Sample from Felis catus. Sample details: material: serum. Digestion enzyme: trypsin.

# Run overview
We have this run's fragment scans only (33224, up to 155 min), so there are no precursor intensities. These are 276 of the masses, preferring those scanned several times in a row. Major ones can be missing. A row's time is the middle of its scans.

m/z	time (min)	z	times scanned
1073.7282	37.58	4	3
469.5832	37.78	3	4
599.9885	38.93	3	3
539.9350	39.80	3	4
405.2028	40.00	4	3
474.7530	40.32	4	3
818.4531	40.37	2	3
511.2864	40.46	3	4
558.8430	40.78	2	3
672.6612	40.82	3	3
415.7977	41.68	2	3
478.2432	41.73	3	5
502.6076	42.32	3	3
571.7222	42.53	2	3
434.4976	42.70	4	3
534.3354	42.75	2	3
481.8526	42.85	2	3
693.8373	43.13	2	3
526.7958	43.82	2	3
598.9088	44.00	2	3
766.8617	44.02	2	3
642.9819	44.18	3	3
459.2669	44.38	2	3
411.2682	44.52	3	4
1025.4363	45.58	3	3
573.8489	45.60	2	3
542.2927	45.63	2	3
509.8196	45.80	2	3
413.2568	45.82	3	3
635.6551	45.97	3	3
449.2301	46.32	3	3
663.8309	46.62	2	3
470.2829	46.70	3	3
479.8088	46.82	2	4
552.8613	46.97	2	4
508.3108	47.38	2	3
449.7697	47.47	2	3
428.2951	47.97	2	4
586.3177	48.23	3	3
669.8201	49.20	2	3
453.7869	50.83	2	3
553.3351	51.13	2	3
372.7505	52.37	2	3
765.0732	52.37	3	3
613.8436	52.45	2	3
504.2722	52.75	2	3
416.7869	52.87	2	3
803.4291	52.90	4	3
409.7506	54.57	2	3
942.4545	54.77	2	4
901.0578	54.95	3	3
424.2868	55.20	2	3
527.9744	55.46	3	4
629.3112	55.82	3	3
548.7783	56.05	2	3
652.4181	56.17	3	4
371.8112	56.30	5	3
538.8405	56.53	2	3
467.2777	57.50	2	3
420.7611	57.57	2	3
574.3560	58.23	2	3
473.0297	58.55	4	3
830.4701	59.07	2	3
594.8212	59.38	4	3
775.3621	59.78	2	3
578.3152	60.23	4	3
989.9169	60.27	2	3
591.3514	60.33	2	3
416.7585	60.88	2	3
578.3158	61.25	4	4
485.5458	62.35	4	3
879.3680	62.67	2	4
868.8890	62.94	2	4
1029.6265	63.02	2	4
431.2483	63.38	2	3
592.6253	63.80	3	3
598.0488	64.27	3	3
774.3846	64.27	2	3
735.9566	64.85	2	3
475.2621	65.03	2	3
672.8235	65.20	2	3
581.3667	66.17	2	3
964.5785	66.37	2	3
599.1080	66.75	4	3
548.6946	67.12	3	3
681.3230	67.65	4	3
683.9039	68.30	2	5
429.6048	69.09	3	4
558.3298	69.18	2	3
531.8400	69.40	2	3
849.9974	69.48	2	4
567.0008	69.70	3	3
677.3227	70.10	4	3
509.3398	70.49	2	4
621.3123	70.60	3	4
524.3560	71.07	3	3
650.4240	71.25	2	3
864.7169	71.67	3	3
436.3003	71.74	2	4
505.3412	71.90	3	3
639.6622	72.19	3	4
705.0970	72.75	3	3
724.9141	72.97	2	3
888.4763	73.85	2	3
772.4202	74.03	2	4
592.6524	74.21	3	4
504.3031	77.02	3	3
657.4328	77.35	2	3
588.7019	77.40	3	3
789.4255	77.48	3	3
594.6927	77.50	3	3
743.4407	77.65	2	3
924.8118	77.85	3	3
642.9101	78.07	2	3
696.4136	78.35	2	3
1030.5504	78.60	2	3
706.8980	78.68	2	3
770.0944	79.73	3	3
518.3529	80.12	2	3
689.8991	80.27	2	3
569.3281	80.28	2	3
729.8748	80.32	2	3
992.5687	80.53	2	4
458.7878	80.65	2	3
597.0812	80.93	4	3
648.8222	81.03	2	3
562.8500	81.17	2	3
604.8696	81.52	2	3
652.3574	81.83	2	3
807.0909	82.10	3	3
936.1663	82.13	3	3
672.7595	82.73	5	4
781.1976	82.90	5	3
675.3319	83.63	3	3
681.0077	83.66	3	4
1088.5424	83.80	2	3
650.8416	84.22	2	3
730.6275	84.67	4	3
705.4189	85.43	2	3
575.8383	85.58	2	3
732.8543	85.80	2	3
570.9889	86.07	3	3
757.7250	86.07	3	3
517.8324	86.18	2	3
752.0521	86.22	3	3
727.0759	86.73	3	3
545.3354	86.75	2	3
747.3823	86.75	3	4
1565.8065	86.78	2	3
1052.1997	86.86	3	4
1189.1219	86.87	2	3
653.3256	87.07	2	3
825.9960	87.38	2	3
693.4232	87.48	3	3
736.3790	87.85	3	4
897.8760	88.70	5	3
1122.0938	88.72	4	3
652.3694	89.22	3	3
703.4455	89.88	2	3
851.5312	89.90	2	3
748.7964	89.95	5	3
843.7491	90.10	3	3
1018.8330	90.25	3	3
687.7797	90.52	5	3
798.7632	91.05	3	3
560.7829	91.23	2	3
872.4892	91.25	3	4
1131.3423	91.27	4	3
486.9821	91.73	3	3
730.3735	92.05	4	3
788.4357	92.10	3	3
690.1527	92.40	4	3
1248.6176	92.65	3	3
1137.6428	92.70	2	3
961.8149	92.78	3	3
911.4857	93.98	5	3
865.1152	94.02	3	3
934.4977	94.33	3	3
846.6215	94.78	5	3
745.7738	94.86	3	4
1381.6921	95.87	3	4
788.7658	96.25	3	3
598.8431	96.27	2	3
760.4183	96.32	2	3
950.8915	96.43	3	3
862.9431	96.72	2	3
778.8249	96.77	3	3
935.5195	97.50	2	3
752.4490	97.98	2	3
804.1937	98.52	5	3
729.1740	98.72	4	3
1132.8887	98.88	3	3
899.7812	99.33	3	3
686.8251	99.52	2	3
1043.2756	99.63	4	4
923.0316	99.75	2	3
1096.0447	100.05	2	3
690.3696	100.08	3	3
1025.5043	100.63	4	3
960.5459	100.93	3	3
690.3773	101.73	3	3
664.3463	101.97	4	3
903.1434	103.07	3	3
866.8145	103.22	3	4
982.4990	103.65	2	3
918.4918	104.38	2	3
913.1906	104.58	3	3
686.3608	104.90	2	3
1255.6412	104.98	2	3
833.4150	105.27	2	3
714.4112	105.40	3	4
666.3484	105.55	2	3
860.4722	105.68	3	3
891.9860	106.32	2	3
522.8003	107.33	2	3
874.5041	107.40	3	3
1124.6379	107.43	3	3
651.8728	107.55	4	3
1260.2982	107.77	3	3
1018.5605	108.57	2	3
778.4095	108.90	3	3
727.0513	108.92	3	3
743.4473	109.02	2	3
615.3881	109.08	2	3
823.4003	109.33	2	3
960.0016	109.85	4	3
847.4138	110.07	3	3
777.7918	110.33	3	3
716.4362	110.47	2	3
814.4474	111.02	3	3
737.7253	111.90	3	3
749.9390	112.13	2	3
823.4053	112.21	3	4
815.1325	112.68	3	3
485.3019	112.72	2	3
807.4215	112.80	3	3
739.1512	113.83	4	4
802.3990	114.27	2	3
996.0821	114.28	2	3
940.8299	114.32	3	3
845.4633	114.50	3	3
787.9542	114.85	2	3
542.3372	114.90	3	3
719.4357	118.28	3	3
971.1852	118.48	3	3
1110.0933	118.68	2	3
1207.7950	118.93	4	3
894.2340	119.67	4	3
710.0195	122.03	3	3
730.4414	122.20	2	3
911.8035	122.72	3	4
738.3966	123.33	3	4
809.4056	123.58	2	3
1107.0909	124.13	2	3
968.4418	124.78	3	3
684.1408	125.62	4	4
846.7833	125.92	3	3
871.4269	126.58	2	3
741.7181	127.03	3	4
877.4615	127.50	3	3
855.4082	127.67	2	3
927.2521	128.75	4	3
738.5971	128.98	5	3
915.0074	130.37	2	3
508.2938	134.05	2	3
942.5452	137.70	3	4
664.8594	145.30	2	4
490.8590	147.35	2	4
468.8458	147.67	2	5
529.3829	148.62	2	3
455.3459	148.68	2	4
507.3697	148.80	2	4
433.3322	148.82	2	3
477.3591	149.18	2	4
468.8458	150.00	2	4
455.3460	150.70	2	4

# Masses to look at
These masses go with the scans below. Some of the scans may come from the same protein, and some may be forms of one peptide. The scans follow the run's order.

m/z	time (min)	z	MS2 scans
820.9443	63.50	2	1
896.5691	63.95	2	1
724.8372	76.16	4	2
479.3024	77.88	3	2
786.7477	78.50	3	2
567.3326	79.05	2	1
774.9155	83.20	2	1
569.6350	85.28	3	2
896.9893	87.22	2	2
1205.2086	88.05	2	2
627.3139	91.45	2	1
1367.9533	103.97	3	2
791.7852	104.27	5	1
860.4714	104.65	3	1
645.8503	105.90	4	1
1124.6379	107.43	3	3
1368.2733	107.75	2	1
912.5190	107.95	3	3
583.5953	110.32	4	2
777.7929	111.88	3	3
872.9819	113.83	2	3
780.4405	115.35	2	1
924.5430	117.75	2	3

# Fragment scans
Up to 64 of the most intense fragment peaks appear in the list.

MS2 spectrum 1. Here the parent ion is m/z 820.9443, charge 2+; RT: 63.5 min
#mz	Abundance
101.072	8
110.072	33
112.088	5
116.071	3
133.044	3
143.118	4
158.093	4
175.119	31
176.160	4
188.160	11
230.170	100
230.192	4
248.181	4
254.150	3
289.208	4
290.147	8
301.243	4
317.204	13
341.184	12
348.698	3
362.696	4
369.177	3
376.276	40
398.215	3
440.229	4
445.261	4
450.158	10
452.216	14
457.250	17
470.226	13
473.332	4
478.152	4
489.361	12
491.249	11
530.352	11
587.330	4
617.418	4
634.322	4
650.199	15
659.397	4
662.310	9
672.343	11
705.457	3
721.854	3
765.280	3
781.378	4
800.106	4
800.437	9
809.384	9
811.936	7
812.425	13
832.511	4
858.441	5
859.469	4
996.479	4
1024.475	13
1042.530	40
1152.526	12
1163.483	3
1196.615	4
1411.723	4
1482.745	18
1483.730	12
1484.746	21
Possible identities:
#1 [TMT6plex]-SQGC[Carbamidomethyl]FSQQIK[TMT6plex] (prob. 99%)
From: Alpha-2-macroglobulin (A2M, A0ABI7YCN6)
Peak assignments: 101.072 = Imm-Q | 133.044 = Imm-C(cam) | 230.170 = cleaved tag | 289.208 = a1 | 317.204 = b1 | 376.276 = y1 | 445.261 = b2 | 489.361 = y2 | 617.418 = y3 | 634.322 = a4 | 662.310 = b4 | 809.384 = b5 | 811.936 = p-18(2+) | 812.425 = p-17(2+) | 832.511 = y5 | 996.479 = a7 | 1024.475 = b7 | 1152.526 = b8 | 1196.615 = y8

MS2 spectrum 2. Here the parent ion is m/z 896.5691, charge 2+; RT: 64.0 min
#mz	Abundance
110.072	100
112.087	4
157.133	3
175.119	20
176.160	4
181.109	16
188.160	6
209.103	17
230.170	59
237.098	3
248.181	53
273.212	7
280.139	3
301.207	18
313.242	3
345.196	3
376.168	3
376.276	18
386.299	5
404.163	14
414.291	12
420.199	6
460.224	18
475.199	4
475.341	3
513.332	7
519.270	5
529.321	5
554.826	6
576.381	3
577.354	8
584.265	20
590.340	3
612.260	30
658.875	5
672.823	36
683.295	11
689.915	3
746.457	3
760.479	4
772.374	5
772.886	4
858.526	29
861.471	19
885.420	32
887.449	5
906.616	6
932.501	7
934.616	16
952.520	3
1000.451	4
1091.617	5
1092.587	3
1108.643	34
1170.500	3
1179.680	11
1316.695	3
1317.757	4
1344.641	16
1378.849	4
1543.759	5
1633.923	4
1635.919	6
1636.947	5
Possible identities:
#1 [TMT6plex]-AIYK[TMT6plex]PGQTVK[TMT6plex] (prob. 99%)
From: Alpha-2-macroglobulin (A2M, A0ABI7YCN6)
Peak assignments: 230.170 = cleaved tag | 273.212 = a1 | 301.207 = b1 | 376.276 = y1 | 386.299 = a2 | 414.291 = b2 | 475.341 = y2 | 576.381 = y3 | 577.354 = b3 | 689.915 = y8(2+) | 746.457 = y9(2+) | 858.526 = y6 | 906.616 = a4 | 934.616 = b4 | 1378.849 = y8

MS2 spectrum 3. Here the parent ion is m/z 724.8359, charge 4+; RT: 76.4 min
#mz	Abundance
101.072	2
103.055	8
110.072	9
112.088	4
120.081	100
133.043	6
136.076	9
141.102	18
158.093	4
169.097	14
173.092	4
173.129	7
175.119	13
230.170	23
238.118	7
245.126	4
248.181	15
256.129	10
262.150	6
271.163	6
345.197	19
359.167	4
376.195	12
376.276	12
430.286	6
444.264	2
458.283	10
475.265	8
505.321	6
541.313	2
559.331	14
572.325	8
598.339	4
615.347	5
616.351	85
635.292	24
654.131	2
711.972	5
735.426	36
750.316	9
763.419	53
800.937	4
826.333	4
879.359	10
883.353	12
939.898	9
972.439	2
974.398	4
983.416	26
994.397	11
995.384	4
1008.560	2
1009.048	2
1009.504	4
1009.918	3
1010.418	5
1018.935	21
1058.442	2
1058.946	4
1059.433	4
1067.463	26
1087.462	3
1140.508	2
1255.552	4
Possible identities:
#1 [TMT6plex]-DLTGFPASLNQREEDDEDC[Carbamidomethyl]VNSR (prob. 99%)
From: Alpha-2-macroglobulin (A2M, A0ABI7YCN6)
Peak assignments: 101.072 = Imm-Q | 112.088 = Imm-R-17 | 120.081 = Imm-F | 133.043 = Imm-C(cam) | 141.102 = internal-PA-28 | 158.093 = y1-17 | 169.097 = internal-PA | 175.119 = y1 | 230.170 = cleaved tag | 238.118 = internal-PAS-18 | 245.126 = y2-17 | 256.129 = internal-PAS | 262.150 = y2 | 345.197 = b1 | 359.167 = y3-17 | 376.195 = y3 | 430.286 = a2 | 458.283 = b2 | 475.265 = y4 | 541.313 = b3-18 | 559.331 = b3 | 598.339 = b4-18 | 616.351 = b4 | 635.292 = y5 | 711.972 = y18(3+) | 735.426 = a5 | 750.316 = y6 | 763.419 = b5 | 826.333 = y13(2+) | 879.359 = y7 | 883.353 = y14(2+) | 939.898 = y15(2+) | 974.398 = y16-18(2+) | 983.416 = y16(2+) | 994.397 = y8 | 1009.918 = y17-18(2+) | 1010.418 = y17-17(2+) | 1018.935 = y17(2+) | 1058.442 = y18-18(2+) | 1058.946 = y18-17(2+) | 1067.463 = y18(2+)

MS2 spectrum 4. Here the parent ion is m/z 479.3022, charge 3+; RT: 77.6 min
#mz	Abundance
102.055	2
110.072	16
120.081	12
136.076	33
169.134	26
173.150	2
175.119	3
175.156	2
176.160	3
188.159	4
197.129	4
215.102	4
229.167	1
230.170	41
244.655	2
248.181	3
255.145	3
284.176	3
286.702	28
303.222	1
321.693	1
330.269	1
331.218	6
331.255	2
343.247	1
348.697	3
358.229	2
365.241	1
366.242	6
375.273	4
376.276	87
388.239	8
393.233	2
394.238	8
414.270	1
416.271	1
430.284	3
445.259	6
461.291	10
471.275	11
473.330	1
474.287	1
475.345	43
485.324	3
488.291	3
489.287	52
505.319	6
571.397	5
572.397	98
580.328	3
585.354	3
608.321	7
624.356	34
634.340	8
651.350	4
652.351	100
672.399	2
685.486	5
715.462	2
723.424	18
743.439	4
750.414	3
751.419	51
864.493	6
Possible identities:
#1 [TMT6plex]-TGTYVLPVK[TMT6plex] (prob. 99%)
From: Alpha-2-macroglobulin (A2M, A0ABI7YCN6)
Peak assignments: 136.076 = Imm-Y | 169.134 = internal-PV-28 | 197.129 = internal-PV | 230.170 = cleaved tag | 286.702 = y3(2+) | 303.222 = a1 | 331.218 = b1 | 343.247 = y4(2+) | 376.276 = y1 | 388.239 = b2 | 461.291 = a3 | 471.275 = b3-18 | 475.345 = y2 | 489.287 = b3 | 572.397 = y3 | 624.356 = a4 | 634.340 = b4-18 | 652.351 = b4 | 685.486 = y4 | 723.424 = a5 | 751.419 = b5

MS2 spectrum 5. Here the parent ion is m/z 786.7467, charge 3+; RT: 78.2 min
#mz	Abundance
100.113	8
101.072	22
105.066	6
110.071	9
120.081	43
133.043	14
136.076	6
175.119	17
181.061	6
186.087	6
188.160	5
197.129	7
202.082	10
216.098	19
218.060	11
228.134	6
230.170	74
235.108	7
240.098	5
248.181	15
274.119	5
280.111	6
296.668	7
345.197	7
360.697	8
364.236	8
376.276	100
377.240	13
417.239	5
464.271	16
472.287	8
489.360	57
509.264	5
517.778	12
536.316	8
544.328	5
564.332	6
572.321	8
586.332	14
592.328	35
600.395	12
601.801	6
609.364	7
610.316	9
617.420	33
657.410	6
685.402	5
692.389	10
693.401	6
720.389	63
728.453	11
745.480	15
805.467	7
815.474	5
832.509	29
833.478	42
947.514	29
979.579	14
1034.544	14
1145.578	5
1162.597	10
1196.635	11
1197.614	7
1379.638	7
Against scan 1, the neutral mass is about 717.34 Da heavier. Recurring here: that scan's y1, y2, y3, y5 and y8. Moved by the same mass: scan 1's b1 to 1034.544 (b7 here), b2 to 1162.597 (b8 here), b4 to 1379.638 (b10 here).
Possible identities:
#1 [TMT6plex]-FSQQLNSQGC[Carbamidomethyl]FSQQIK[TMT6plex] (prob. 99%)
From: Alpha-2-macroglobulin (A2M, A0ABI7YCN6)
Peak assignments: 101.072 = Imm-Q | 120.081 = Imm-F | 133.043 = Imm-C(cam) | 186.087 = internal-QG | 202.082 = internal-NS | 216.098 = internal-SQ | 218.060 = internal-GC[Carbamidomethyl] | 228.134 = internal-LN | 230.170 = cleaved tag | 235.108 = internal-FS | 376.276 = y1 | 377.240 = b1 | 464.271 = b2 | 489.360 = y2 | 564.332 = a3 | 592.328 = b3 | 600.395 = y3-17 | 617.420 = y3 | 692.389 = a4 | 720.389 = b4 | 728.453 = y4-17 | 745.480 = y4 | 815.474 = b5-18 | 832.509 = y5 | 833.478 = b5 | 947.514 = b6 | 979.579 = y6 | 1034.544 = b7 | 1145.578 = b8-17 | 1162.597 = b8 | 1196.635 = y8 | 1379.638 = b10

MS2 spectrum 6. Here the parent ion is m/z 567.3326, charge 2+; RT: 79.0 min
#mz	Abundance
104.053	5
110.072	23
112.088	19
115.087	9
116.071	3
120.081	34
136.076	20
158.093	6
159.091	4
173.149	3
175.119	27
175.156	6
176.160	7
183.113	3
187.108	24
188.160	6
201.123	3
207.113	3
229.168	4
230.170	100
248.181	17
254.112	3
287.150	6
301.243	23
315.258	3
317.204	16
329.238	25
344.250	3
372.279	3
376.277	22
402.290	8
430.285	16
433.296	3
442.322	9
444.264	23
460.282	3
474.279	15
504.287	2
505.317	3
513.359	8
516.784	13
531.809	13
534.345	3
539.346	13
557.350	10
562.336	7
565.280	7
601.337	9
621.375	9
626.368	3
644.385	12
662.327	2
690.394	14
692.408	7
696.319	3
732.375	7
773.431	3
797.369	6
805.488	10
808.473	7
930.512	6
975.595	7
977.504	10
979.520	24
Possible identities:
#1 [TMT6plex]-VDLSFRPA (prob. 95%)
From: Alpha-2-macroglobulin (A2M, A0ABI7YCN6)
Peak assignments: 112.088 = Imm-R-17 | 120.081 = Imm-F | 187.108 = y2 | 230.170 = cleaved tag | 301.243 = a1 | 329.238 = b1 | 444.264 = b2 | 474.279 = b6(2+) | 557.350 = b3 | 626.368 = b4-18 | 644.385 = b4 | 690.394 = y6

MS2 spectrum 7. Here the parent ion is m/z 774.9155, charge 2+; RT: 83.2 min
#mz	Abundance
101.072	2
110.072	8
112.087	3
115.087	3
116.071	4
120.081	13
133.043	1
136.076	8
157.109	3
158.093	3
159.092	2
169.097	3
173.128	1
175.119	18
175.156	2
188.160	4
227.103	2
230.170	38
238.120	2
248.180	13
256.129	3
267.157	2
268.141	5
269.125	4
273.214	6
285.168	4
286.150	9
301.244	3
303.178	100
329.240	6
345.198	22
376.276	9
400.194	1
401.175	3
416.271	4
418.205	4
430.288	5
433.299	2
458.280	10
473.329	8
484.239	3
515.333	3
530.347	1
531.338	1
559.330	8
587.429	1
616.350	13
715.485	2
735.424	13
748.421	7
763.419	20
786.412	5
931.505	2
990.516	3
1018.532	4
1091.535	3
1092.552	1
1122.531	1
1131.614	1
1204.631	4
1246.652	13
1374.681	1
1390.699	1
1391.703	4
Against scan 3, the neutral mass is about 1347.50 Da lighter. The peaks in common include scan 3's b1, b2, b3, b4, b5 and y1.
Possible identities:
#1 [TMT6plex]-DLTGFPASLN[Deamidated]QR (prob. 99%)
From: Alpha-2-macroglobulin (A2M, A0ABI7YCN6)
Peak assignments: 101.072 = Imm-Q | 112.087 = Imm-R-17 | 120.081 = Imm-F | 157.109 = y1-18 | 158.093 = y1-17 | 169.097 = internal-PA | 175.119 = y1 | 230.170 = cleaved tag | 238.120 = internal-PAS-18 | 256.129 = internal-PAS | 285.168 = y2-18 | 286.150 = y2-17 | 303.178 = y2 | 345.198 = b1 | 400.194 = y3-18 | 401.175 = y3-17 | 418.205 = y3 | 430.288 = a2 | 458.280 = b2 | 484.239 = internal-PASLN[Deamidated] | 531.338 = a3 | 559.330 = b3 | 616.350 = b4 | 735.424 = a5 | 763.419 = b5 | 786.412 = y7 | 931.505 = b7 | 1018.532 = b8 | 1131.614 = b9 | 1204.631 = y11 | 1246.652 = b10

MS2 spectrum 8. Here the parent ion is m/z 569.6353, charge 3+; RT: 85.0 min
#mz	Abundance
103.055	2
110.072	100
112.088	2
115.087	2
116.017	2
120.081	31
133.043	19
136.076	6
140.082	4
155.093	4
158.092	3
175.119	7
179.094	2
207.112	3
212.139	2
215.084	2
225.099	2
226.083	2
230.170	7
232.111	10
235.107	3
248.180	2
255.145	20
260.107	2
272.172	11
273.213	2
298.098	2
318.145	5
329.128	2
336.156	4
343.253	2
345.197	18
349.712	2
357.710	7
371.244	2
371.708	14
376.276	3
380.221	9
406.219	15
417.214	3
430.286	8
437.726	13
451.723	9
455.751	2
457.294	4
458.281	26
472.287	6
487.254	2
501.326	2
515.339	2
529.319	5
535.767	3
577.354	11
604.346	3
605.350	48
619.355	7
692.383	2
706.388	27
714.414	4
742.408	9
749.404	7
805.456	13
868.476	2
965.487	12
Possible identities:
#1 [TMT6plex]-DLFHC[Carbamidomethyl]VSFTVPR (prob. 99%)
From: Alpha-2-macroglobulin (A2M, A0ABI7YCN6)
Peak assignments: 110.072 = Imm-H | 112.088 = Imm-R-17 | 120.081 = Imm-F | 133.043 = Imm-C(cam) | 158.092 = y1-17 | 175.119 = y1 | 207.112 = internal-SF-28 | 230.170 = cleaved tag | 232.111 = internal-C[Carbamidomethyl]V-28 | 235.107 = internal-SF | 255.145 = y2-17 | 260.107 = internal-C[Carbamidomethyl]V | 272.172 = y2 | 298.098 = internal-HC[Carbamidomethyl] | 318.145 = internal-SFT-18 | 336.156 = internal-SFT | 345.197 = b1 | 371.244 = y3 | 371.708 = b4(2+) | 430.286 = a2 | 451.723 = b5(2+) | 458.281 = b2 | 472.287 = y4 | 535.767 = b7-18(2+) | 577.354 = a3 | 605.350 = b3 | 619.355 = y5 | 706.388 = y6 | 714.414 = a4 | 742.408 = b4 | 805.456 = y7 | 965.487 = y8

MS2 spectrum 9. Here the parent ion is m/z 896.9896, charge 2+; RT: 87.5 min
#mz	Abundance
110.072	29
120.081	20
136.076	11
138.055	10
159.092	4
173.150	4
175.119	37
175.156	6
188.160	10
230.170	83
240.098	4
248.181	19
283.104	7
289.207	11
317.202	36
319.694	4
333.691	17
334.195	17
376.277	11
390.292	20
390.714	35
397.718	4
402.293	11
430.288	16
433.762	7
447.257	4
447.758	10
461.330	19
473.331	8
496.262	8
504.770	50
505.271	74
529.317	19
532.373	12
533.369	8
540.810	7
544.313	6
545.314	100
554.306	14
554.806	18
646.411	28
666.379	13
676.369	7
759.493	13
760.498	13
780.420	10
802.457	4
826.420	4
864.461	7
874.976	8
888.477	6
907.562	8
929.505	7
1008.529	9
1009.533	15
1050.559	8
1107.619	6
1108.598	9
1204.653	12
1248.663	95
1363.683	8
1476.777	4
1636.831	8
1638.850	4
Possible identities:
#1 [TMT6plex]-SIDPTSVMGTSLTVR (prob. 75%)
From: Alpha-2-macroglobulin (A2M, A0ABI7YCN6), if the peptide is right
Peak assignments: 175.119 = y1 | 230.170 = cleaved tag | 289.207 = a1 | 317.202 = b1 | 402.293 = a2 | 430.288 = b2 | 545.314 = b3 | 864.461 = y8 | 888.477 = p-17(2+) | 929.505 = b7 | 1050.559 = y10 | 1248.663 = y12 | 1363.683 = y13 | 1476.777 = y14

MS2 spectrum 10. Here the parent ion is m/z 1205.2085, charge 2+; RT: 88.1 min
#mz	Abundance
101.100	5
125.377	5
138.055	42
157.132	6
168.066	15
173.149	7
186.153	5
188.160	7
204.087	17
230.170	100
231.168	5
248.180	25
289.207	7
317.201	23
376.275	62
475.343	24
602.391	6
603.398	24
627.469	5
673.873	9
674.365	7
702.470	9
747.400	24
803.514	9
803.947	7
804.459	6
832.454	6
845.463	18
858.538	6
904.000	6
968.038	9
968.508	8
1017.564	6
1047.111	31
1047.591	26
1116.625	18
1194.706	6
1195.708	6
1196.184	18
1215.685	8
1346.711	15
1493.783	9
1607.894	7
Possible identities:
#1 [TMT6plex]-SPSK[TMT6plex]EEVMFLTVQVK[TMT6plex] (prob. 99%)
From: Alpha-2-macroglobulin (A2M, A0ABI7YCN6)
Peak assignments: 230.170 = cleaved tag | 289.207 = a1 | 317.201 = b1 | 376.275 = y1 | 475.343 = y2 | 603.398 = y3 | 673.873 = b8(2+) | 702.470 = y4 | 747.400 = b9(2+) | 803.514 = y5 | 803.947 = b10(2+) | 845.463 = b11-18(2+) | 858.538 = b4 | 904.000 = b12(2+) | 968.038 = b13(2+) | 1017.564 = b14(2+) | 1047.111 = y14(2+) | 1116.625 = b6 | 1194.706 = y8 | 1195.708 = y8 iso1 | 1196.184 = p-18(2+) | 1215.685 = b7 | 1493.783 = b9

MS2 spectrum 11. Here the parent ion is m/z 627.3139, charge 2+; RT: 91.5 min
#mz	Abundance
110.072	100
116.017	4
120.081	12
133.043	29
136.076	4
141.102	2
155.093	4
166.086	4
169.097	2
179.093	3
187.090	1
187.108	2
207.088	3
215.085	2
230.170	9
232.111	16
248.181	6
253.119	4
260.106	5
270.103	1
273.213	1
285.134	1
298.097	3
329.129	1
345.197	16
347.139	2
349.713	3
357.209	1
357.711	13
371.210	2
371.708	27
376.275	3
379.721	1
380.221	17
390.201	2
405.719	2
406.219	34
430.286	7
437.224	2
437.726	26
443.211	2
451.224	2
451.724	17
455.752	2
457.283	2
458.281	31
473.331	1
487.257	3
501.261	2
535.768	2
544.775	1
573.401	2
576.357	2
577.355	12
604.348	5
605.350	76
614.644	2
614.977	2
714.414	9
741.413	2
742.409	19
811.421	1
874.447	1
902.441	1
Compared with scan 8, this peptide measures about 453.27 Da lighter. The peaks in common include scan 8's b1, b2, b3, b4, b4(2+) and b5(2+). Shifted by that mass: scan 8's y5 to 166.086 (y1 here), y6 to 253.119 (y2 here).
Possible identities:
#1 [TMT6plex]-DLFHC[Carbamidomethyl]VSF (prob. 98%)
From: Alpha-2-macroglobulin (A2M, A0ABI7YCN6)
Peak assignments: 110.072 = Imm-H | 120.081 = Imm-F | 133.043 = Imm-C(cam) | 166.086 = y1 | 169.097 = internal-VS-18 | 187.108 = internal-VS | 230.170 = cleaved tag | 232.111 = internal-C[Carbamidomethyl]V-28 | 253.119 = y2 | 260.106 = internal-C[Carbamidomethyl]V | 270.103 = internal-HC[Carbamidomethyl]-28 | 285.134 = internal-FH | 298.097 = internal-HC[Carbamidomethyl] | 329.129 = internal-C[Carbamidomethyl]VS-18 | 345.197 = b1 | 347.139 = internal-C[Carbamidomethyl]VS | 371.708 = b4(2+) | 430.286 = a2 | 451.724 = b5(2+) | 458.281 = b2 | 501.261 = b6(2+) | 535.768 = b7-18(2+) | 544.775 = b7(2+) | 577.355 = a3 | 605.350 = b3 | 714.414 = a4 | 742.409 = b4 | 874.447 = a5 | 902.441 = b5

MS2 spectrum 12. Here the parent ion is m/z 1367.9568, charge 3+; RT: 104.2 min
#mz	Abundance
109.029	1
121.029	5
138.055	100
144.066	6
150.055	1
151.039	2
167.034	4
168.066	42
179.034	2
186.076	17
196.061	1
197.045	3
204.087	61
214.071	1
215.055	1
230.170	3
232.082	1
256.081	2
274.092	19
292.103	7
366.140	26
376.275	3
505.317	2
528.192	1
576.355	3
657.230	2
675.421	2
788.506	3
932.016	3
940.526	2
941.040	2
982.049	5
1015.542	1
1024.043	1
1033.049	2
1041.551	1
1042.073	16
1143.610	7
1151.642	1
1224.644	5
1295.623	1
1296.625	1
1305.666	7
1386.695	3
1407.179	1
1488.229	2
Possible identities:
#1 [TMT6plex]-GNQSLFTDLVAEK[TMT6plex] carrying about 2222 Da of N-glycan of unsettled composition (prob. 90%)
From: Alpha-2-macroglobulin (A2M, A0ABI7YCN6)
Peak assignments: 138.055 = HexNAc fragment | 144.066 = HexNAc fragment | 168.066 = HexNAc-2H2O | 186.076 = HexNAc-H2O | 204.087 = HexNAc | 230.170 = cleaved tag | 274.092 = NeuAc-H2O | 292.103 = NeuAc | 366.140 = HexHexNAc | 376.275 = y1 | 505.317 = y2 | 528.192 = Hex2HexNAc | 576.355 = y3 | 657.230 = HexHexNAcNeuAc | 675.421 = y4 | 788.506 = y5 | 940.526 = Y0(2+) | 1042.073 = Y1(2+) | 1143.610 = Y2(2+) | 1151.642 = y8 | 1224.644 = Y3(2+) | 1305.666 = Y4(2+) | 1386.695 = Y5(2+)

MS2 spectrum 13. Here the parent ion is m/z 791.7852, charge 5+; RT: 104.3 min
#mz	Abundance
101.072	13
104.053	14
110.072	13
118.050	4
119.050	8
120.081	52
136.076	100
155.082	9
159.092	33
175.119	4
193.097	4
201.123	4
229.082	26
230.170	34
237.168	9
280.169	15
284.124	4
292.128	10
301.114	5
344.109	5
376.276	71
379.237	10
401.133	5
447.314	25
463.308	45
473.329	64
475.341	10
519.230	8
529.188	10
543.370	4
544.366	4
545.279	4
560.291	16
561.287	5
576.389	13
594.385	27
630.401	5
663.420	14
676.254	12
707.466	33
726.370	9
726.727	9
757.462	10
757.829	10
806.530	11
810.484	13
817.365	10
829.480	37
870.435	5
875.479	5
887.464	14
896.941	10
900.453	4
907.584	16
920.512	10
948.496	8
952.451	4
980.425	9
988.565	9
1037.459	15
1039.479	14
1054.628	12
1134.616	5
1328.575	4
Possible identities:
#1 [TMT6plex]-DQSPC[Carbamidomethyl]YGYQWVSAENEEAYHTANLVFSLSK[TMT6plex] isolated at M+3 (prob. 55%)
#2 [TMT6plex]-DQSPC[Carbamidomethyl]YGYQWVSAENEEAYHTAN[Deamidated]LVFSLSK[TMT6plex] isolated at M+2 (prob. 20%)
#3 [TMT6plex]-DQSPC[Carbamidomethyl]YGYQWVSAEN[Deamidated]EEAYHTANLVFSLSK[TMT6plex] isolated at M+2 (prob. 15%)
Deamidation and a 13C precursor both add about 1 Da.
From: Alpha-2-macroglobulin (A2M, A0ABI7YCN6)
Peak assignments (top candidate): 101.072 = Imm-Q | 110.072 = Imm-H | 120.081 = Imm-F | 136.076 = Imm-Y | 159.092 = Imm-W | 201.123 = internal-SL | 230.170 = cleaved tag | 292.128 = internal-YQ | 376.276 = y1 | 463.308 = y2 | 560.291 = b3 | 576.389 = y3 | 663.420 = y4 | 810.484 = y5 | 817.365 = b5 | 980.425 = b6 | 1037.459 = b7 | 1328.575 = b9

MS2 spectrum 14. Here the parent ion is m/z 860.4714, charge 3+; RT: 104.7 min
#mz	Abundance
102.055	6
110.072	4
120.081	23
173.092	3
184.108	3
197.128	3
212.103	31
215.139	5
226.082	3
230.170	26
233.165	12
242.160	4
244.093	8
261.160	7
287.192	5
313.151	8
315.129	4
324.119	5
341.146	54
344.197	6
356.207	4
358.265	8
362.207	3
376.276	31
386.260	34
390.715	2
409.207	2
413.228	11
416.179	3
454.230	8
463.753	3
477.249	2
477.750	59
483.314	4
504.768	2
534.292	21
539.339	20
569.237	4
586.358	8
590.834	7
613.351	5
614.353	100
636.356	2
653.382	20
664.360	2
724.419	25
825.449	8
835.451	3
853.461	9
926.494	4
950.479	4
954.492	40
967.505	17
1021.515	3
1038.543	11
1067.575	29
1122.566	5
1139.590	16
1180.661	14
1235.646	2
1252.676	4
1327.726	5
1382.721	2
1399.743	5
Possible identities:
#1 [TMT6plex]-GVPMPNELIFITANEANYK[TMT6plex] (prob. 99%)
From: Alpha-2-macroglobulin (A2M, A0ABI7YCN6)
Peak assignments: 102.055 = Imm-E | 120.081 = Imm-F | 173.092 = internal-TA | 184.108 = internal-PN-28 | 197.128 = internal-VP | 212.103 = internal-PN | 215.139 = internal-IT | 226.082 = internal-NE-18 | 230.170 = cleaved tag | 233.165 = internal-IF-28 | 244.093 = internal-NE | 261.160 = internal-IF | 287.192 = b1 | 315.129 = internal-ANE | 341.146 = internal-PNE | 344.197 = internal-FIT-18 | 358.265 = a2 | 362.207 = internal-FIT | 376.276 = y1 | 386.260 = b2 | 416.179 = internal-TANE | 454.230 = internal-PNEL | 483.314 = b3 | 539.339 = y2 | 569.237 = internal-PMPNE | 586.358 = a4 | 614.353 = b4 | 636.356 = y3-17 | 653.382 = y3 | 724.419 = y4 | 825.449 = b6 | 835.451 = y5-18 | 853.461 = y5 | 926.494 = y14-17(2+) | 950.479 = y6-17 | 954.492 = b7 | 967.505 = y6 | 1021.515 = y7-17 | 1038.543 = y7 | 1067.575 = b8 | 1122.566 = y8-17 | 1139.590 = y8 | 1180.661 = b9 | 1235.646 = y9-17 | 1252.676 = y9 | 1327.726 = b10 | 1382.721 = y10-17 | 1399.743 = y10

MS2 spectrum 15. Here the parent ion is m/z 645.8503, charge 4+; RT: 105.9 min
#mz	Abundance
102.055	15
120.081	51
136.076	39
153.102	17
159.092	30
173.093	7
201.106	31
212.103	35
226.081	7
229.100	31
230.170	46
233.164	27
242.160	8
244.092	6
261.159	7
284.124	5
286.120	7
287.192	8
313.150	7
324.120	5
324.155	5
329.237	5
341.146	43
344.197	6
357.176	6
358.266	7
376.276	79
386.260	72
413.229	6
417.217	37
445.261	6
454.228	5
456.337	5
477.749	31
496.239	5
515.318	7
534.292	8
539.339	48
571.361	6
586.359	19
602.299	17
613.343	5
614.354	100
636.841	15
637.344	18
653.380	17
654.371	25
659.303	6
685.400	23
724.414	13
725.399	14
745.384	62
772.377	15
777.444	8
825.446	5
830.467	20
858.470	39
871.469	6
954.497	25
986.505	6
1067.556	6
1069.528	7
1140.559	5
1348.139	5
Compared with scan 14, this peptide measures about 0.98 Da heavier. The peaks in common include scan 14's b1, b2, b4, b6, b7, b8, y1 and y2. Shifted by that mass: that scan's y3 to 654.371, y4 to 725.399, y8 to 1140.559.
Possible identities:
#1 [TMT6plex]-GVPMPNELIFITANEAN[Deamidated]YK[TMT6plex] (prob. 60%)
#2 [TMT6plex]-GVPMPNELIFITAN[Deamidated]EANYK[TMT6plex] (prob. 30%)
The peaks do not settle the modification site.
From: Alpha-2-macroglobulin (A2M, A0ABI7YCN6)
Peak assignments (top candidate): 102.055 = Imm-E | 120.081 = Imm-F | 136.076 = Imm-Y | 230.170 = cleaved tag | 287.192 = b1 | 341.146 = internal-PNE | 357.176 = internal-NEL | 358.266 = a2 | 376.276 = y1 | 386.260 = b2 | 454.228 = internal-PNEL | 539.339 = y2 | 586.359 = a4 | 614.354 = b4 | 637.344 = y3-17 | 654.371 = y3 | 725.399 = y4 | 825.446 = b6 | 954.497 = b7 | 1067.556 = b8 | 1140.559 = y8

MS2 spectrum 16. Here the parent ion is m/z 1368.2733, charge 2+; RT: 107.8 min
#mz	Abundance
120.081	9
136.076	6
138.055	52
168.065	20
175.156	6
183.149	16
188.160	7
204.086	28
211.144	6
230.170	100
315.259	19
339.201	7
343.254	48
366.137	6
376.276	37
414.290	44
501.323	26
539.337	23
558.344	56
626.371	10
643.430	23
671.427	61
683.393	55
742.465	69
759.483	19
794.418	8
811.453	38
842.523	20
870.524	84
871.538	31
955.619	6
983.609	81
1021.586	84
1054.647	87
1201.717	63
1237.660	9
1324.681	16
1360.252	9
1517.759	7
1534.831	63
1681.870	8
Possible identities:
#1 [TMT6plex]-LASGLAQLAFPLSSEPIQGSYK[TMT6plex] (prob. 99%)
From: Alpha-2-macroglobulin (A2M, A0ABI7YCN6)
Peak assignments: 120.081 = Imm-F | 136.076 = Imm-Y | 183.149 = internal-PL-28 | 211.144 = internal-PL | 230.170 = cleaved tag | 315.259 = a1 | 339.201 = internal-PIQ | 343.254 = b1 | 376.276 = y1 | 414.290 = b2 | 501.323 = b3 | 539.337 = y2 | 558.344 = b4 | 626.371 = y3 | 643.430 = a5 | 671.427 = b5 | 683.393 = y4 | 742.465 = b6 | 794.418 = y5-17 | 811.453 = y5 | 870.524 = b7 | 955.619 = a8 | 983.609 = b8 | 1021.586 = y7 | 1054.647 = b9 | 1201.717 = b10 | 1237.660 = y9 | 1324.681 = y10 | 1534.831 = y12

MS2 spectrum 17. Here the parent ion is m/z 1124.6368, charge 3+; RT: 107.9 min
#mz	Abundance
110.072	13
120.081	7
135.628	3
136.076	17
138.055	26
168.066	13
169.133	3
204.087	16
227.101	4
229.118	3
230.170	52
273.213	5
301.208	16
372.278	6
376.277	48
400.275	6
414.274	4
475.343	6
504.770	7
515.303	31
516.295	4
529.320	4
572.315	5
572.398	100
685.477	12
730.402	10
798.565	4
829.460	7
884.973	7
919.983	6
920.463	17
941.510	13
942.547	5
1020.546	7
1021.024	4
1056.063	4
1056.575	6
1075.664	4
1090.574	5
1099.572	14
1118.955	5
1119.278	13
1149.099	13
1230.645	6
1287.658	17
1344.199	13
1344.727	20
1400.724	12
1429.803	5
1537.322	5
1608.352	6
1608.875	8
Possible identities:
#1 [TMT6plex]-AVDQSVLLMRPEAELSAASVYNLLPVK[TMT6plex] (prob. 99%)
From: Alpha-2-macroglobulin (A2M, A0ABI7YCN6)
Peak assignments: 136.076 = Imm-Y | 227.101 = internal-PE | 230.170 = cleaved tag | 273.213 = a1 | 301.208 = b1 | 372.278 = a2 | 376.277 = y1 | 400.275 = b2 | 475.343 = y2 | 515.303 = b3 | 572.398 = y3 | 685.477 = y4 | 730.402 = b5 | 798.565 = y5 | 829.460 = b6 | 884.973 = b14(2+) | 941.510 = b15(2+) | 942.547 = b7 | 1020.546 = b17(2+) | 1056.063 = b18(2+) | 1075.664 = y7 | 1090.574 = b19-18(2+) | 1099.572 = b19(2+) | 1118.955 = p-17(3+) | 1149.099 = b20(2+) | 1230.645 = b21(2+) | 1287.658 = b22(2+) | 1344.199 = b23(2+)

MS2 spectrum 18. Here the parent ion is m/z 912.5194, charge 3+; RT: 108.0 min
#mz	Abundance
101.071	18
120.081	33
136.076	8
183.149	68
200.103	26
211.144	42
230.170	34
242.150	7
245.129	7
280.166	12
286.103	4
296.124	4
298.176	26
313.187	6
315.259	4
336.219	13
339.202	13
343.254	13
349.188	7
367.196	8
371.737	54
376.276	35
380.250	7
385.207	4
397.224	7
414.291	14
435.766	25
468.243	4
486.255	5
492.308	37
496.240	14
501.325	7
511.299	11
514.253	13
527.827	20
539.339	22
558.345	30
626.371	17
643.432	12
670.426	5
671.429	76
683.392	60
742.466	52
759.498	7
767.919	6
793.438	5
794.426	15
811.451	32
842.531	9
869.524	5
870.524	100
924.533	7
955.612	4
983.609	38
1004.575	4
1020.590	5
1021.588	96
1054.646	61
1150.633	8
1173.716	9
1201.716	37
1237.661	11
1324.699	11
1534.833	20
Same neutral mass as scan 16, at another charge and at about the same time. Recurring here: scan 16's y2, y3, y4, y5, y7, y9, y10 and y12.
Possible identities:
#1 [TMT6plex]-LASGLAQLAFPLSSEPIQGSYK[TMT6plex] (prob. 99%)
From: Alpha-2-macroglobulin (A2M, A0ABI7YCN6)
Peak assignments: 101.071 = Imm-Q | 120.081 = Imm-F | 136.076 = Imm-Y | 183.149 = internal-PL-28 | 200.103 = internal-AQ | 211.144 = internal-PL | 230.170 = cleaved tag | 242.150 = internal-QL | 245.129 = internal-FP | 280.166 = internal-PLS-18 | 298.176 = internal-PLS | 313.187 = internal-LAQ | 315.259 = a1 | 339.202 = internal-PIQ | 343.254 = b1 | 376.276 = y1 | 385.207 = internal-PLSS | 397.224 = y5-18(2+) | 414.291 = b2 | 468.243 = internal-EPIQ | 501.325 = b3 | 511.299 = y7(2+) | 514.253 = internal-PLSSE | 539.339 = y2 | 558.345 = b4 | 626.371 = y3 | 643.432 = a5 | 671.429 = b5 | 683.392 = y4 | 742.466 = b6 | 767.919 = y12(2+) | 793.438 = y5-18 | 794.426 = y5-17 | 811.451 = y5 | 842.531 = a7 | 870.524 = b7 | 924.533 = y6 | 955.612 = a8 | 983.609 = b8 | 1021.588 = y7 | 1054.646 = b9 | 1150.633 = y8 | 1173.716 = a10 | 1201.716 = b10 | 1237.661 = y9 | 1324.699 = y10 | 1534.833 = y12

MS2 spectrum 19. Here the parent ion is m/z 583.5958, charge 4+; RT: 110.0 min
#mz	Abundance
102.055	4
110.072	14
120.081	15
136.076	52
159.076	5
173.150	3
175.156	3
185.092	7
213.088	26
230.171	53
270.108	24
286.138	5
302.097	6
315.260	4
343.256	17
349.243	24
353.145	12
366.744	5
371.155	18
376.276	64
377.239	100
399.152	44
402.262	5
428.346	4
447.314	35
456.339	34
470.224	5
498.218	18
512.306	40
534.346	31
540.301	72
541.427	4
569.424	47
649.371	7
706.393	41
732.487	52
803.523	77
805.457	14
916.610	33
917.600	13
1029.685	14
Possible identities:
#1 [TMT6plex]-LLIYAILPDGEVVGDSAK[TMT6plex] (prob. 99%)
From: Alpha-2-macroglobulin (A2M, A0ABI7YCN6)
Peak assignments: 102.055 = Imm-E | 136.076 = Imm-Y | 159.076 = internal-SA | 185.092 = internal-PD-28 | 213.088 = internal-PD | 230.171 = cleaved tag | 270.108 = internal-PDG | 286.138 = internal-GEV | 302.097 = internal-DGE | 315.260 = a1 | 343.256 = b1 | 376.276 = y1 | 399.152 = internal-PDGE | 428.346 = a2 | 447.314 = y2 | 456.339 = b2 | 498.218 = internal-PDGEV | 534.346 = y3 | 541.427 = a3 | 569.424 = b3 | 649.371 = y4 | 706.393 = y5 | 732.487 = b4 | 803.523 = b5 | 805.457 = y6 | 916.610 = b6 | 1029.685 = b7

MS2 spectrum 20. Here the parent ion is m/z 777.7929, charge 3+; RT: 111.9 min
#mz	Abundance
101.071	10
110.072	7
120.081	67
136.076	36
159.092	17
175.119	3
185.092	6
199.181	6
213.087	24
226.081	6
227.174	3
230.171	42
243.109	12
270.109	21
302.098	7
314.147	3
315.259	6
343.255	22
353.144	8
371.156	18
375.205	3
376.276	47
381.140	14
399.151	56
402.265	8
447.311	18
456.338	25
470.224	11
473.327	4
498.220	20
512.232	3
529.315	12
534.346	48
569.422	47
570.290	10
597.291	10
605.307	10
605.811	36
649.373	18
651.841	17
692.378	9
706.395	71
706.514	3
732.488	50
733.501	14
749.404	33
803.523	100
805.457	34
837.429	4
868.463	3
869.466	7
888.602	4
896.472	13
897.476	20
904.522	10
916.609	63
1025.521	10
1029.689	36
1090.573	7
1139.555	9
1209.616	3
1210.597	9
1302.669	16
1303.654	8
Same neutral mass as scan 19, in a different charge state, but 2 min later. The peaks in common include scan 19's b6, b7, y1, y2, y3, y4, y5 and y6.
Possible identities:
#1 [TMT6plex]-LLIYAILPDGEVVGDSAK[TMT6plex] (prob. 99%)
From: Alpha-2-macroglobulin (A2M, A0ABI7YCN6)
Peak assignments: 136.076 = Imm-Y | 185.092 = internal-PD-28 | 199.181 = internal-LI-28 | 213.087 = internal-PD | 227.174 = internal-LI | 230.171 = cleaved tag | 270.109 = internal-PDG | 302.098 = internal-DGE | 315.259 = a1 | 343.255 = b1 | 376.276 = y1 | 399.151 = internal-PDGE | 447.311 = y2 | 456.338 = b2 | 498.220 = internal-PDGEV | 534.346 = y3 | 569.422 = b3 | 597.291 = internal-PDGEVV | 649.373 = y4 | 651.841 = y11(2+) | 706.395 = y5 | 732.488 = b4 | 803.523 = b5 | 805.457 = y6 | 904.522 = y7 | 916.609 = b6 | 1029.689 = b7 | 1302.669 = y11

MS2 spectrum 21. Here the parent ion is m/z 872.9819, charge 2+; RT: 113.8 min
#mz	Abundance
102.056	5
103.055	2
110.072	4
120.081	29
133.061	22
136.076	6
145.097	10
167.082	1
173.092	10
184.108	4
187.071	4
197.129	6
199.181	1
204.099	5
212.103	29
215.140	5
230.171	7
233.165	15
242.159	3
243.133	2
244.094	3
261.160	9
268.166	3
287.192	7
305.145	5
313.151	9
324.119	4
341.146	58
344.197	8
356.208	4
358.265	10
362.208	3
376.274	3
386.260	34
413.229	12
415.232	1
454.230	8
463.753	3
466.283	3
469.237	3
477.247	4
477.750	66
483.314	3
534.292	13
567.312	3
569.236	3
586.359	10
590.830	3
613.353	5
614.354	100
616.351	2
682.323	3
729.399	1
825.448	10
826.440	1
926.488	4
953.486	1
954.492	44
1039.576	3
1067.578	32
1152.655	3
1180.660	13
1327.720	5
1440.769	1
Against scan 14, this peptide measures about 834.44 Da lighter. Shared peaks include that scan's b2, b3, b4, b6, b7, b8, b9 and b10. Moved by the same mass: that scan's y6 to 133.061 (y1 here), y7 to 204.099 (y2 here), y8 to 305.145 (y3 here).
Possible identities:
#1 [TMT6plex]-GVPMPNELIFITAN (prob. 99%)
From: Alpha-2-macroglobulin (A2M, A0ABI7YCN6)
Peak assignments: 102.056 = Imm-E | 120.081 = Imm-F | 133.061 = y1 | 145.097 = internal-TA-28 | 173.092 = internal-TA | 184.108 = internal-PN-28 | 187.071 = y2-17 | 197.129 = internal-VP | 204.099 = y2 | 212.103 = internal-PN | 215.140 = internal-IT | 230.171 = cleaved tag | 233.165 = internal-IF-28 | 243.133 = internal-EL | 244.094 = internal-NE | 261.160 = internal-IF | 287.192 = b1 | 305.145 = y3 | 341.146 = internal-PNE | 344.197 = internal-FIT-18 | 358.265 = a2 | 362.208 = internal-FIT | 386.260 = b2 | 454.230 = internal-PNEL | 483.314 = b3 | 567.312 = internal-PNELI | 569.236 = internal-PMPNE | 586.359 = a4 | 614.354 = b4 | 682.323 = internal-PMPNEL | 825.448 = b6 | 954.492 = b7 | 1039.576 = a8 | 1067.578 = b8 | 1180.660 = b9 | 1327.720 = b10 | 1440.769 = y13-18

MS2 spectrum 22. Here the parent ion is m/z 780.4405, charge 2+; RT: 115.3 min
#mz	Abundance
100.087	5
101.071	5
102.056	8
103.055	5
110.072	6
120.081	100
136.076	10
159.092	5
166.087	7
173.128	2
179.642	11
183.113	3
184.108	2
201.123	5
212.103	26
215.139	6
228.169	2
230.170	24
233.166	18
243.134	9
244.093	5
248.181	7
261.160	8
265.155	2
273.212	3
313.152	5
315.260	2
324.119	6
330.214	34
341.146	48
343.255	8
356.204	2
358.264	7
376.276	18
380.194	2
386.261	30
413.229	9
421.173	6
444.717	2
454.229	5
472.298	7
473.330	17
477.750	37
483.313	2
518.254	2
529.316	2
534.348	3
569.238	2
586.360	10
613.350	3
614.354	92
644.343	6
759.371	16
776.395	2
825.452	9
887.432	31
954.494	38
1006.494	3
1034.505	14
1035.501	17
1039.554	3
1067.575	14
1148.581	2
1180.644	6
Against scan 21, the neutral mass is about 185.08 Da lighter. Shared peaks include scan 21's b2, b3, b4, b6, b7 and b8.
Possible identities:
#1 [TMT6plex]-GVPMPNELIFIT (prob. 99%)
From: Alpha-2-macroglobulin (A2M, A0ABI7YCN6)
Peak assignments: 102.056 = y1-18 | 120.081 = Imm-F | 215.139 = y2-18 | 230.170 = cleaved tag | 341.146 = internal-PNE | 358.264 = a2 | 386.261 = b2 | 454.229 = internal-PNEL | 483.313 = b3 | 569.238 = internal-PMPNE | 586.360 = a4 | 614.354 = b4 | 825.452 = b6 | 954.494 = b7 | 1067.575 = b8

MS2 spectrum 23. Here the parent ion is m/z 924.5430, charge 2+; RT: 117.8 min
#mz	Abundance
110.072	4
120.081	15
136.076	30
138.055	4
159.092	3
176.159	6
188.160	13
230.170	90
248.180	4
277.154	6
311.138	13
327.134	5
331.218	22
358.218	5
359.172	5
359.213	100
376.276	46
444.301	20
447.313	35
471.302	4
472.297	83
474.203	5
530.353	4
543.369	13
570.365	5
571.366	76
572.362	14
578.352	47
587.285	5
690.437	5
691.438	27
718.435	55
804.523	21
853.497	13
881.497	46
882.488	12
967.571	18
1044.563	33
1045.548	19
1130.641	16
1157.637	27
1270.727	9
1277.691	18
Possible identities:
#1 [TMT6plex]-ELVFYYLIMAK[TMT6plex] (prob. 99%)
From: Alpha-2-macroglobulin (A2M, A0ABI7YCN6)
Peak assignments: 120.081 = Imm-F | 136.076 = Imm-Y | 230.170 = cleaved tag | 277.154 = internal-YL | 311.138 = internal-FY | 327.134 = internal-YY | 331.218 = a1 | 358.218 = internal-LIM | 359.213 = b1 | 376.276 = y1 | 444.301 = a2 | 447.313 = y2 | 472.297 = b2 | 474.203 = internal-FYY | 543.369 = a3 | 571.366 = b3 | 578.352 = y3 | 587.285 = internal-FYYL | 690.437 = a4 | 691.438 = y4 | 718.435 = b4 | 804.523 = y5 | 853.497 = a5 | 881.497 = b5 | 1044.563 = b6 | 1130.641 = y7 | 1157.637 = b7 | 1270.727 = b8

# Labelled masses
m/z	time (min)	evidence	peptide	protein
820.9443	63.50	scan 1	[TMT6plex]-SQGC[Carbamidomethyl]FSQQIK[TMT6plex]	A2M
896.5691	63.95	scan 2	[TMT6plex]-AIYK[TMT6plex]PGQTVK[TMT6plex]	A2M
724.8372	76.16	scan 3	[TMT6plex]-DLTGFPASLNQREEDDEDC[Carbamidomethyl]VNSR	A2M
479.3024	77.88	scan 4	[TMT6plex]-TGTYVLPVK[TMT6plex]	A2M
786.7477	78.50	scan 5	[TMT6plex]-FSQQLNSQGC[Carbamidomethyl]FSQQIK[TMT6plex]	A2M
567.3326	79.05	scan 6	[TMT6plex]-VDLSFRPA	A2M
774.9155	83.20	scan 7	[TMT6plex]-DLTGFPASLN[Deamidated]QR	A2M
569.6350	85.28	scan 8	[TMT6plex]-DLFHC[Carbamidomethyl]VSFTVPR	A2M
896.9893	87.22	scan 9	[TMT6plex]-SIDPTSVMGTSLTVR (uncertain)	A2M, if the peptide is right
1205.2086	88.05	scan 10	[TMT6plex]-SPSK[TMT6plex]EEVMFLTVQVK[TMT6plex]	A2M
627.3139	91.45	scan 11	[TMT6plex]-DLFHC[Carbamidomethyl]VSF	A2M
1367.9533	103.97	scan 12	[TMT6plex]-GNQSLFTDLVAEK[TMT6plex] plus an N-glycan near 2222 Da; its composition is open	A2M
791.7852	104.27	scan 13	[TMT6plex]-DQSPC[Carbamidomethyl]YGYQWVSAENEEAYHTANLVFSLSK[TMT6plex] isolated at M+3 (uncertain)	A2M
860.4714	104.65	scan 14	[TMT6plex]-GVPMPNELIFITANEANYK[TMT6plex]	A2M
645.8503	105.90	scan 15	[TMT6plex]-GVPMPNELIFITANEAN[Deamidated]YK[TMT6plex] (site uncertain)	A2M
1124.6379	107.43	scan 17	[TMT6plex]-AVDQSVLLMRPEAELSAASVYNLLPVK[TMT6plex]	A2M
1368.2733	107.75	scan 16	[TMT6plex]-LASGLAQLAFPLSSEPIQGSYK[TMT6plex]	A2M
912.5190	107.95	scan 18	[TMT6plex]-LASGLAQLAFPLSSEPIQGSYK[TMT6plex]	A2M
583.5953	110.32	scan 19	[TMT6plex]-LLIYAILPDGEVVGDSAK[TMT6plex]	A2M
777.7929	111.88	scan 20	[TMT6plex]-LLIYAILPDGEVVGDSAK[TMT6plex]	A2M
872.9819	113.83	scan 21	[TMT6plex]-GVPMPNELIFITAN	A2M
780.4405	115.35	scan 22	[TMT6plex]-GVPMPNELIFIT	A2M
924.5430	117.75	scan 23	[TMT6plex]-ELVFYYLIMAK[TMT6plex]	A2M

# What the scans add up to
- Scans 1, 2, 3, 4, 5, 6, 7, 8, 10, 11, 12, 13, 14, 15, 16, 17, 18, 19, 20, 21, 22 and 23: 19 peptides of Alpha-2-macroglobulin (A2M, A0ABI7YCN6). These scans cover residues 58-97, 125-134, 172-193, 279-294, 365-383, 416-445, 481-491, 497-505, 529-546, 557-564 and 588-637 of its 1464 residues. Scan 9 may belong here too.